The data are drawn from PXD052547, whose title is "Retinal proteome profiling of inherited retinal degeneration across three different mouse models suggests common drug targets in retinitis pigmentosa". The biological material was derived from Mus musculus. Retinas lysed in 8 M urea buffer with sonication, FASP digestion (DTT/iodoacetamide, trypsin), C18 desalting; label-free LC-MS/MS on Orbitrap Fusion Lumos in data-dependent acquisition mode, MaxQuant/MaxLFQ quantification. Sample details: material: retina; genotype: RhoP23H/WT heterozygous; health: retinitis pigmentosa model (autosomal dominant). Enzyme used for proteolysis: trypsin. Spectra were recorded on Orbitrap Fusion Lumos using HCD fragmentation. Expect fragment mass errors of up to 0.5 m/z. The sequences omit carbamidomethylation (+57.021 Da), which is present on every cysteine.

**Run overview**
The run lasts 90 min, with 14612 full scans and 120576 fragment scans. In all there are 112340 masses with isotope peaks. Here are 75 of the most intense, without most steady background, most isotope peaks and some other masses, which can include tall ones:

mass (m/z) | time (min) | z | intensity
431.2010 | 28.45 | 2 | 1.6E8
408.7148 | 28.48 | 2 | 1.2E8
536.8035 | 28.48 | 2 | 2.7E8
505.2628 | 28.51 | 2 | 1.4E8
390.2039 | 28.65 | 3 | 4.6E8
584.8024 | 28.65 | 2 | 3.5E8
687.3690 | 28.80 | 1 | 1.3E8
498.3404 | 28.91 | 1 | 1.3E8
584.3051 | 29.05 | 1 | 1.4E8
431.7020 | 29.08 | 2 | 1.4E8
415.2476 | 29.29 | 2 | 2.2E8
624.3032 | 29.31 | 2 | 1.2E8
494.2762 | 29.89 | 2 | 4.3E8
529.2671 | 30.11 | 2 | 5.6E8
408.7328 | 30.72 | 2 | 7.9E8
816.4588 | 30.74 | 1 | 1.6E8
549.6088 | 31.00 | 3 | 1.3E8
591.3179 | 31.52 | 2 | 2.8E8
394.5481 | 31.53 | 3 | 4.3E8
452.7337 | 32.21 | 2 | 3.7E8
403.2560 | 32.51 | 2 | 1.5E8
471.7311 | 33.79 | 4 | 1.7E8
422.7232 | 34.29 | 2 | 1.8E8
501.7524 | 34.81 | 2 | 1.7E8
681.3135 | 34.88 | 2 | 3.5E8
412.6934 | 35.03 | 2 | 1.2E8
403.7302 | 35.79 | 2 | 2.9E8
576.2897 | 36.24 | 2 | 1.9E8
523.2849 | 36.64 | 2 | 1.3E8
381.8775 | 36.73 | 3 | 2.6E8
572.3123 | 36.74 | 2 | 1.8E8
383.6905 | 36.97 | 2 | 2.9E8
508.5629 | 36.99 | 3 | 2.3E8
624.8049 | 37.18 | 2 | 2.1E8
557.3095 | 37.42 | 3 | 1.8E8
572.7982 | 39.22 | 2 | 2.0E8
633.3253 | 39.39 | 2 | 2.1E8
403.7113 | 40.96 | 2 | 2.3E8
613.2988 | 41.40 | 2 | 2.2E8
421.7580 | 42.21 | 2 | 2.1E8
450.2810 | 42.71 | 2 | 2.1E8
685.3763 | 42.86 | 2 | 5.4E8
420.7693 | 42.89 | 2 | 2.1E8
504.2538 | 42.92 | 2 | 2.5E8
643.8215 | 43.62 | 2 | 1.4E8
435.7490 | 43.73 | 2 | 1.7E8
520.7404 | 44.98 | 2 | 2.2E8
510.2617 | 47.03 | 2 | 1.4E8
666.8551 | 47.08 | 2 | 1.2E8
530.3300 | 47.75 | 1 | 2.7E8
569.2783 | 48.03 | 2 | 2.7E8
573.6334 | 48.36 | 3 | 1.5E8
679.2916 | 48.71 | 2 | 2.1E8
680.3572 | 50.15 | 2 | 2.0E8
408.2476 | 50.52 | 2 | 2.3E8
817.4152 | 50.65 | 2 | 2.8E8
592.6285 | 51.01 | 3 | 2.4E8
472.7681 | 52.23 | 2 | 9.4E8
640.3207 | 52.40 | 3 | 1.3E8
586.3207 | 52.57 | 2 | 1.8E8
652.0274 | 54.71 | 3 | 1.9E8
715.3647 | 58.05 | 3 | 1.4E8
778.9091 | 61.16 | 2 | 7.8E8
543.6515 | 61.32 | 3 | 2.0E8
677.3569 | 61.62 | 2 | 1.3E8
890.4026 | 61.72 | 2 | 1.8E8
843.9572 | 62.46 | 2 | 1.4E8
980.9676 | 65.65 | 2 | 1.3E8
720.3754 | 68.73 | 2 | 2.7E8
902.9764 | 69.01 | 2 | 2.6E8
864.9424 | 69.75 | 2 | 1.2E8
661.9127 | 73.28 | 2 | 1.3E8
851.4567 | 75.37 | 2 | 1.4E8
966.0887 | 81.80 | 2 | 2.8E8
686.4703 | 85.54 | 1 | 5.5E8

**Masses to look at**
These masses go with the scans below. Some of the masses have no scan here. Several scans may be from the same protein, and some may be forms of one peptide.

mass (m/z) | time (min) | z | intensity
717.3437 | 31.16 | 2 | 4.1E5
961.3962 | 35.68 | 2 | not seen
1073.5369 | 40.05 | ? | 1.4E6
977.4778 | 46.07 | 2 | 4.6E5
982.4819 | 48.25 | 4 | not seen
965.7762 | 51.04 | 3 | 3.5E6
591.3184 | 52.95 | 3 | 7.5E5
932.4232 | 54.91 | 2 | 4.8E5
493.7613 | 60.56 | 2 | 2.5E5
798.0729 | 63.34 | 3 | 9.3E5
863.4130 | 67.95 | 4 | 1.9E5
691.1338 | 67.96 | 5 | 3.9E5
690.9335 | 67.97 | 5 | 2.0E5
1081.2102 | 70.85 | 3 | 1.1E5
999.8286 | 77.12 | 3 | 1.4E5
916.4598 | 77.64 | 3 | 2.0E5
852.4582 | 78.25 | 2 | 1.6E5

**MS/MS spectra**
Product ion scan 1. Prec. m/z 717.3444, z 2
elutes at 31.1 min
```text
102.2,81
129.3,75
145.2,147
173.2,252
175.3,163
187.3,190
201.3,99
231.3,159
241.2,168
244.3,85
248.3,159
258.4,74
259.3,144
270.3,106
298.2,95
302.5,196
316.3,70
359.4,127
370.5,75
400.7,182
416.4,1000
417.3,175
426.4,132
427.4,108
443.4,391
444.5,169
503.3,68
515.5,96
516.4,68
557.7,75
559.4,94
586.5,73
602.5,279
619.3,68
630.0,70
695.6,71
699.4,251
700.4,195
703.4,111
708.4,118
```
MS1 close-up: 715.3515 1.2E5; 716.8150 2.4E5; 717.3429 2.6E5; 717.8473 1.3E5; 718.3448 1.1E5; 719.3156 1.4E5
Interpretation: EEGEATNSTVPATK, probability 99%
Annotated peaks: 416.4 y4, 241.2 b2-H2O, 248.3 y2, 231.3 a2 or y2-NH3, 259.3 b2, 708.4 precursor-H2O²⁺, 703.4 y7, 515.5 y5, 298.2 b3-H2O, 102.2 a1, 129.3 y1-H2O, 316.3 b3

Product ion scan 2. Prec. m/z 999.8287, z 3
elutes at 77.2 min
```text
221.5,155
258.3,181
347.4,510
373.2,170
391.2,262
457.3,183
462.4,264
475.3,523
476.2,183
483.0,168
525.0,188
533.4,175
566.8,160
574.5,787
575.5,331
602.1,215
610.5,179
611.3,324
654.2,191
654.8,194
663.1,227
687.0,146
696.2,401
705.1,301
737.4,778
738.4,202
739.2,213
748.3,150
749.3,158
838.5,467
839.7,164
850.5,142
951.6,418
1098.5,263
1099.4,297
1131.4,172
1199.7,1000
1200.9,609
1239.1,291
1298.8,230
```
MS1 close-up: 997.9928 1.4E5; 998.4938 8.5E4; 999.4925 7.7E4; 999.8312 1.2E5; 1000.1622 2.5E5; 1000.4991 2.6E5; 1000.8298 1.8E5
Interpretation: QELEQHSVDTASTSDAVTFITYVQSLK, probability 90%
Annotated peaks: 1199.7 y10, 574.5 y5, 737.4 y6, 475.3 y4, 347.4 y3, 838.5 y7, 951.6 y8, 575.5 y5 13C, 705.1 b13-H2O²⁺, 1298.8 y11, 738.4 y6 13C, 476.2 y4 13C, 457.3 y4-H2O, 1131.4 b21²⁺, 748.3 b6-NH3 or b14-H2O²⁺, 850.5 b16²⁺

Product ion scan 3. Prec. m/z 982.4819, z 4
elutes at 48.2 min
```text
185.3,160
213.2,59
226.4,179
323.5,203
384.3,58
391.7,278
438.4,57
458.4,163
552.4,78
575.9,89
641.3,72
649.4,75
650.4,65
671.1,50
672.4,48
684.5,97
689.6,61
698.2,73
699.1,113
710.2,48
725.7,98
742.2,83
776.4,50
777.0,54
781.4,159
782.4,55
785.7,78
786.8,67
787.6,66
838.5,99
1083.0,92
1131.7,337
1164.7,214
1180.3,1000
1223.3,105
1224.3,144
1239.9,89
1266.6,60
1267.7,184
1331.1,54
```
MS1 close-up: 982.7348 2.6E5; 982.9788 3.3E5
Interpretation: DPPKPPGPPEPSAQSSPPPASAKPEESTGEAAGPPEPSVR, probability 90%
Annotated peaks: 391.7 y7²⁺, 1267.7 y13 or b13, 458.4 y4, 185.3 a2, 781.4 y7, 1223.3 y25²⁺, 838.5 y8, 684.5 y6, 1083.0 y22²⁺, 742.2 b15²⁺ or y15²⁺, 785.7 b16²⁺, 1266.6 y26²⁺, 213.2 b2, 438.4 b4, 782.4 y7 13C, 672.4 b7-NH3

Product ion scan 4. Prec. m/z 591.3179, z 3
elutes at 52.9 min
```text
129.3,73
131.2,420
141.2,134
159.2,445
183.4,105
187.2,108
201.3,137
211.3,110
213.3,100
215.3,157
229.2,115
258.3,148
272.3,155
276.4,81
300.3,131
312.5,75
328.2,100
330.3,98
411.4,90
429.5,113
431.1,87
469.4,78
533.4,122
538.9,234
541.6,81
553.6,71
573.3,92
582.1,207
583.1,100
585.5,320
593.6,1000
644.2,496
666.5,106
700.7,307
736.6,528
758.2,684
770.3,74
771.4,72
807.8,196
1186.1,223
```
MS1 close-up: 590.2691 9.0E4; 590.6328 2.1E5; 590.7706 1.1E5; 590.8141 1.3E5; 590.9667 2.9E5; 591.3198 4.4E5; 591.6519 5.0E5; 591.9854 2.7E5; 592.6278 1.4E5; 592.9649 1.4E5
Interpretation: SAVDLTPIVVEDKEEK, probability 90%
Annotated peaks: 593.6 y10²⁺, 758.2 y13²⁺, 644.2 y11²⁺, 159.2 b2, 131.2 a2, 585.5 precursor-H2O³⁺, 700.7 y12²⁺, 538.9 y14³⁺, 807.8 y14²⁺, 258.3 b3, 141.2 b2-H2O, 533.4 y4, 187.2 b4²⁺, 666.5 b7-H2O, 276.4 y2, 469.4 b5-NH3, 129.3 y1-H2O

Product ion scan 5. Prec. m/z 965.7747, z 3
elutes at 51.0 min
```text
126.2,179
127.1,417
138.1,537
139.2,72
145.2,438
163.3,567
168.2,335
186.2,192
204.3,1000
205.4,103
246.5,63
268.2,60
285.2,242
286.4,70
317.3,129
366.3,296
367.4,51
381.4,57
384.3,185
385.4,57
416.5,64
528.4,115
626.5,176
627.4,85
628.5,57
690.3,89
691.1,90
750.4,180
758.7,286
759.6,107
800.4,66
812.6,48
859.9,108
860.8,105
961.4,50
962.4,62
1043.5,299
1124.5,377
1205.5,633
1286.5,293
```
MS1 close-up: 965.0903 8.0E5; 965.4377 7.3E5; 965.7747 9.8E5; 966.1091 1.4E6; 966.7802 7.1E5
Interpretation: not identified

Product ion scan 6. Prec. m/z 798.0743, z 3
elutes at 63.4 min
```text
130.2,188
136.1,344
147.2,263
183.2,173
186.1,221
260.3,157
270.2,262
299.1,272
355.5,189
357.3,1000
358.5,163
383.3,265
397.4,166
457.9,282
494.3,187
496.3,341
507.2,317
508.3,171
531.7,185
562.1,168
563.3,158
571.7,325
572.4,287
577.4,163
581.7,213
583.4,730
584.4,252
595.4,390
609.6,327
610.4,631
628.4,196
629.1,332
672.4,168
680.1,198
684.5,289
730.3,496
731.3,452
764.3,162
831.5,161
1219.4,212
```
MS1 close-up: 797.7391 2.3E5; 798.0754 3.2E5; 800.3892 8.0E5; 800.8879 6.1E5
Interpretation: NALKQETEVELYNEFPEPIK isolated at M+1, probability 80%; else NALKQETEVELYN(+0.98)EFPEPIK, probability 5%
The 1 Da shift has two readings: isotope or deamidation.
Annotated peaks (top candidate): 357.3 y3, 583.4 y5, 730.3 y6, 136.1 immonium Y, 571.7 b10²⁺, 507.2 b9²⁺, 684.5 b6, 457.9 b8²⁺, 299.1 b3, 147.2 y1, 584.4 y5 13C, 186.1 b2, 628.4 b11²⁺, 130.2 y1-NH3, 831.5 b14²⁺, 260.3 y2

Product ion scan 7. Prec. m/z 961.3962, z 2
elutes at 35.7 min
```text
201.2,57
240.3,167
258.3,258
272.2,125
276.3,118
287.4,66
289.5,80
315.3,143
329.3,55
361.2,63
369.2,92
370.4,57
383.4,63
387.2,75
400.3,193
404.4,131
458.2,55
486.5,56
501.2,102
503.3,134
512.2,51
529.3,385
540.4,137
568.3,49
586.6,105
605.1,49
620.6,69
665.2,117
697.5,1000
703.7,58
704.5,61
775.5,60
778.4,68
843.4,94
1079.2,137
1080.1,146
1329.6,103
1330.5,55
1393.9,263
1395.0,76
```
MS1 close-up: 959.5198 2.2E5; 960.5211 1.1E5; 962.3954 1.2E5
Interpretation: AAEQEPGCPGM(+15.99)CDVQTR, probability 98%
Annotated peaks: 697.5 y12²⁺, 529.3 b5, 258.3 y2-H2O, 400.3 b4, 540.4 y9²⁺, 503.3 y4, 404.4 y3, 272.2 b3, 276.3 y2, 665.2 b7-H2O, 501.2 a5, 843.4 b8, 387.2 y3-NH3, 620.6 y10²⁺, 778.4 y6, 383.4 b4-NH3, 512.2 b5-NH3

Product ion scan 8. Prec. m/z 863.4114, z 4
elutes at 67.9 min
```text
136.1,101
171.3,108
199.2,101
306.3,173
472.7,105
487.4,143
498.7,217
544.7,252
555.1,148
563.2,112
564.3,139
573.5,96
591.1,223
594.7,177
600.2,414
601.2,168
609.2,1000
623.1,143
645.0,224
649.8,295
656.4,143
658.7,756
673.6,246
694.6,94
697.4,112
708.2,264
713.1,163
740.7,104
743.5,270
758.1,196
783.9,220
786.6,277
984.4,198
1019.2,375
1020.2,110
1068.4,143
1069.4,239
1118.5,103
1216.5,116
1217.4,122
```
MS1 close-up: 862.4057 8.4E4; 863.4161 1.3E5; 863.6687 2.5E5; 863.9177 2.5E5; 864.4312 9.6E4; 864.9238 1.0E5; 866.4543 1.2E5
Interpretation: ANEFHDVNCEVVAVSVDSHFSHLAWINTPR, probability 90%
Annotated peaks: 658.7 b11²⁺, 600.2 y5 or b10-H2O²⁺, 1019.2 y18²⁺, 786.6 y6, 743.5 b13²⁺, 708.2 b12²⁺, 713.1 y19³⁺, 623.1 y16³⁺, 487.4 y4, 656.4 y17³⁺, 1216.5 b10, 697.4 b6-NH3, 1118.5 y20²⁺

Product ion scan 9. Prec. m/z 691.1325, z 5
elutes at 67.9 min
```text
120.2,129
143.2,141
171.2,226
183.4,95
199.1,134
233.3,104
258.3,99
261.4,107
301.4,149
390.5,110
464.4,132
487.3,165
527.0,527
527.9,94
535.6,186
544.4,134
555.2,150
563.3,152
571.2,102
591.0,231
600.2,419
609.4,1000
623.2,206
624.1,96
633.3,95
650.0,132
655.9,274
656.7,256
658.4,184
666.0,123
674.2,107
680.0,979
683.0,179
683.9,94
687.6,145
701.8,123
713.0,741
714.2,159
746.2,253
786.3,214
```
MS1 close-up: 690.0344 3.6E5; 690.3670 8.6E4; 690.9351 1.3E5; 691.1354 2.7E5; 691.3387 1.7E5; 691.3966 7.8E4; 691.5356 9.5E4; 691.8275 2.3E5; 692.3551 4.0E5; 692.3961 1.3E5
Interpretation: ANEFHDVNCEVVAVSVDSHFSHLAWINTPR isolated at M+1, probability 60%; else ANEFHDVN(+0.98)CEVVAVSVDSHFSHLAWINTPR, probability 5%
Annotated peaks (top candidate): 680.0 y18³⁺, 713.0 y19³⁺, 600.2 y5, 786.3 y6, 623.2 y16³⁺, 658.4 b11²⁺, 487.3 y4, 544.4 b9²⁺, 464.4 b8²⁺, 571.2 a5

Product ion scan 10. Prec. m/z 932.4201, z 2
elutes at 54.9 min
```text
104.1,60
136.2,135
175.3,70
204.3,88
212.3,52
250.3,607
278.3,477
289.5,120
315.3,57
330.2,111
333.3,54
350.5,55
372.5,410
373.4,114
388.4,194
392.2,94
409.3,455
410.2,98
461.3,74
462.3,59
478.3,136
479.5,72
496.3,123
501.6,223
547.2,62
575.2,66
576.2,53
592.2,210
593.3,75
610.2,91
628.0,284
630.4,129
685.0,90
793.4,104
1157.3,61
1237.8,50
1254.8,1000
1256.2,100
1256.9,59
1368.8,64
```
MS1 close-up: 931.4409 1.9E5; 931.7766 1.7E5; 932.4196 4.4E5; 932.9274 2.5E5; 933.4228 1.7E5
Interpretation: NYMSNPSYNYEIVNR, probability 99%
Annotated peaks: 1254.8 y10, 250.3 a2, 278.3 b2, 409.3 b3, 628.0 y10²⁺, 501.6 y4, 592.2 b5-H2O, 388.4 y3, 478.3 b4-H2O, 136.2 immonium Y, 630.4 y5, 496.3 b4, 289.5 y2, 793.4 y6, 410.2 b3 13C, 392.2 b3-NH3, 610.2 b5, 685.0 y11²⁺, 175.3 y1, 1368.8 y11, 104.1 immonium M, 1237.8 y10-NH3

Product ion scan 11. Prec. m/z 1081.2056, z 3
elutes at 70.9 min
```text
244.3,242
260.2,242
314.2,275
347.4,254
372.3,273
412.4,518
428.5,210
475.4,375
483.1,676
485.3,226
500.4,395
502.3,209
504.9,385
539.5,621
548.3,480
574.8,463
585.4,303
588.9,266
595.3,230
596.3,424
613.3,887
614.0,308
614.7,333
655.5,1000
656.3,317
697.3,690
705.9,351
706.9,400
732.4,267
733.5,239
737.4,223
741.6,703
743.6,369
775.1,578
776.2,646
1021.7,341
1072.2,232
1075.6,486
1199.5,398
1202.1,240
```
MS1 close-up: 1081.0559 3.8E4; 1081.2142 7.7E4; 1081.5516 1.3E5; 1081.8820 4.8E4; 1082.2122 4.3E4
Interpretation: SRQELEQHSVDTASTSDAVTFITYVQSLK isolated at M+1, probability 90%
Annotated peaks: 655.5 b11²⁺, 741.6 b13²⁺, 776.2 b14-H2O²⁺, 574.8 y5, 504.9 b8²⁺, 475.4 y4, 743.6 b6, 1021.7 b19²⁺, 614.7 b5, 372.3 b3 or b6²⁺, 347.4 y3, 244.3 b2, 260.2 y2, 1202.1 b22²⁺, 1072.2 b20²⁺, 737.4 y6

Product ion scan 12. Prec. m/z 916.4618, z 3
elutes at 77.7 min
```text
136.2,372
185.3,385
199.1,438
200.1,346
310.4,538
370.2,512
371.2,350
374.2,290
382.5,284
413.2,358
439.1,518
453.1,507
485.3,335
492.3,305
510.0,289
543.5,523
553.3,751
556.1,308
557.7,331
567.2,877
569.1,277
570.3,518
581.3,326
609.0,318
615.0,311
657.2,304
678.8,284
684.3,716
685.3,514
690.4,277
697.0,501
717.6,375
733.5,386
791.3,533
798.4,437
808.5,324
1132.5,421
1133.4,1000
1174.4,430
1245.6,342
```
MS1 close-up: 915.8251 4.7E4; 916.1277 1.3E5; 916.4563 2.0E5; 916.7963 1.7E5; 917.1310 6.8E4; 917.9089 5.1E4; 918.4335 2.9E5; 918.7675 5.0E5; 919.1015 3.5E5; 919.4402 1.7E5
Interpretation: FNRYPLIIDPSGQATEFIMNEYK isolated at M+1, probability 85%
Annotated peaks: 553.3 y4, 684.3 y5, 791.3 b6, 439.1 y3, 1174.4 y9, 1132.5 b9, 136.2 immonium Y, 1245.6 y10, 581.3 b4

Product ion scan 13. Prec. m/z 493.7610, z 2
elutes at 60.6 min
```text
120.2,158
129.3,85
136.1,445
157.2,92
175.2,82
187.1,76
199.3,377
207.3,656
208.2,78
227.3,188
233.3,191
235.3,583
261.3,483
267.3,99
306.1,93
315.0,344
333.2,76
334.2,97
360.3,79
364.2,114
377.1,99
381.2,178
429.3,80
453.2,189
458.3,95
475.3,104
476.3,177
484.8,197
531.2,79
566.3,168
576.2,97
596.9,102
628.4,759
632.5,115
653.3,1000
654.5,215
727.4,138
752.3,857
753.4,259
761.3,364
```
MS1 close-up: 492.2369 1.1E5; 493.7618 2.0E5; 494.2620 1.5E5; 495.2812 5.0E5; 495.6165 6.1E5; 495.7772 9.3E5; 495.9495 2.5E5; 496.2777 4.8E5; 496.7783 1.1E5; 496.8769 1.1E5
Interpretation: AYVSLFMR, probability 98%
Annotated peaks: 653.3 y5, 752.3 y6, 235.3 b2, 136.1 immonium Y, 753.4 y6 13C, 654.5 y5 13C, 484.8 precursor-H2O²⁺, 453.2 y3, 566.3 y4, 120.2 immonium F, 334.2 b3, 458.3 y7²⁺, 306.1 y2 or a3, 157.2 y1-H2O, 175.2 y1

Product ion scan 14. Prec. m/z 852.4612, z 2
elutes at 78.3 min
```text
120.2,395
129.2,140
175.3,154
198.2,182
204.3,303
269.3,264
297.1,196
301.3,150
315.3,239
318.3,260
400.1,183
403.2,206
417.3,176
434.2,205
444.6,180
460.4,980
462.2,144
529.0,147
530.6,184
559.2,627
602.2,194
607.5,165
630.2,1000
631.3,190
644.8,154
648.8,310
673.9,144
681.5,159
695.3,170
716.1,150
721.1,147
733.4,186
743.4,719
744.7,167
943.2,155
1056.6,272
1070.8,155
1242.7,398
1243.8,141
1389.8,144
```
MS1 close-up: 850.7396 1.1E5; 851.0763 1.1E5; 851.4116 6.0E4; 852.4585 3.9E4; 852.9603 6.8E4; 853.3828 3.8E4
Interpretation: AGSVFGEISLLAVGGGNR, probability 99%
Annotated peaks: 630.2 y7 or b7-H2O, 460.4 y5, 743.4 y8, 559.2 y6, 1242.7 y13, 120.2 immonium F, 1056.6 y11, 315.3 b4, 403.2 y4, 434.2 a5, 297.1 b4-H2O, 733.4 a8, 198.2 b3-H2O, 695.3 y14²⁺, 175.3 y1, 529.0 y11²⁺, 462.2 b5, 1389.8 y14, 1243.8 y13 13C, 129.2 b2

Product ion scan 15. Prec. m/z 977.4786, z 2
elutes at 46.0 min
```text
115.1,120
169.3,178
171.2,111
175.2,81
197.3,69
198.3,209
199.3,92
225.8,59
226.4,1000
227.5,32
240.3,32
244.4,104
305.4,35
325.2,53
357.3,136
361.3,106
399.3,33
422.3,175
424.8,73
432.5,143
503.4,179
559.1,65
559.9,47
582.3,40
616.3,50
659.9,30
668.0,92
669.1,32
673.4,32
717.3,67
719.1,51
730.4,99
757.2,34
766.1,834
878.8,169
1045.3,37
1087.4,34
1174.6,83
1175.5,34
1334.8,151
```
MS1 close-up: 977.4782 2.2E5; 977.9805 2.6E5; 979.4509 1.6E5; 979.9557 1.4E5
Interpretation: VVPQPVCSN(+0.98)GGQNLAAGER, probability 75%; else VVPQPVCSNGGQ(+0.98)NLAAGER, probability 20%
Positional isomers that this scan does not fully resolve.
Annotated peaks (top candidate): 766.1 y15²⁺, 503.4 y5 or b5-H2O, 878.8 y17²⁺, 1334.8 y13, 432.5 y4, 171.2 a2, 361.3 y3, 730.4 y7, 199.3 b2, 668.0 y13²⁺, 1174.6 y12, 175.2 y1, 717.3 y14²⁺, 1175.5 y12 13C, 757.2 y15-H2O²⁺

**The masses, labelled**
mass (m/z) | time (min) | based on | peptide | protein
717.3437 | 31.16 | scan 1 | EEGEATNSTVPATK | Cngb1
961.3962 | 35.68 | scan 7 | AAEQEPGCPGM(+15.99)CDVQTR | a variant or close relative of Cngb1
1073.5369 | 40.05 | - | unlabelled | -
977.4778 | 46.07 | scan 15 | VVPQPVCSN(+0.98)GGQNLAAGER (site uncertain) | Cngb1
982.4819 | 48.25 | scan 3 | DPPKPPGPPEPSAQSSPPPASAKPEESTGEAAGPPEPSVR | Cngb1
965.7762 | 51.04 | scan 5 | unlabelled | -
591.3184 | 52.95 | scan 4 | SAVDLTPIVVEDKEEK | Chd4
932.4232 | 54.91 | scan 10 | NYMSNPSYNYEIVNR | Dync1h1
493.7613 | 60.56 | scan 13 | AYVSLFMR | Chd4 (or a close relative)
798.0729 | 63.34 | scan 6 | NALKQETEVELYNEFPEPIK isolated at M+1 (uncertain) | Rab7a
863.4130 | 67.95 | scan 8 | ANEFHDVNCEVVAVSVDSHFSHLAWINTPR | Prdx3
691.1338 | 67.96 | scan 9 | ANEFHDVNCEVVAVSVDSHFSHLAWINTPR isolated at M+1 (uncertain) | Prdx3, if the peptide is right
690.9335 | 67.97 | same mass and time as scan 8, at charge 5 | ANEFHDVNCEVVAVSVDSHFSHLAWINTPR | Prdx3
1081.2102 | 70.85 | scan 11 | SRQELEQHSVDTASTSDAVTFITYVQSLK isolated at M+1 | Dync1h1
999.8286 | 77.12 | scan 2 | QELEQHSVDTASTSDAVTFITYVQSLK | Dync1h1
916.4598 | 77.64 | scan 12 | FNRYPLIIDPSGQATEFIMNEYK isolated at M+1 | Dync1h1
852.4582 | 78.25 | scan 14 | AGSVFGEISLLAVGGGNR | Cngb1

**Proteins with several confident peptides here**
- Scans 1, 3, 7, 14 and 15: 5 peptides of Cyclic nucleotide-gated channel beta-1 (Cngb1, E1AZ71) or of its close relatives.
- Scans 2, 10, 11 and 12: 4 peptides of Cytoplasmic dynein 1 heavy chain 1 (Dync1h1, Q9JHU4). These scans cover residues 1147-1175, 3368-3382 and 3581-3603 of its 4644 residues.
- Scans 4 and 13: 2 peptides of Chromodomain-helicase-DNA-binding protein 4 (Chd4, Q6PDQ2). These scans cover residues 1451-1458 and 1651-1666 of its 1915 residues. 1 of the peptides could also come from a close relative.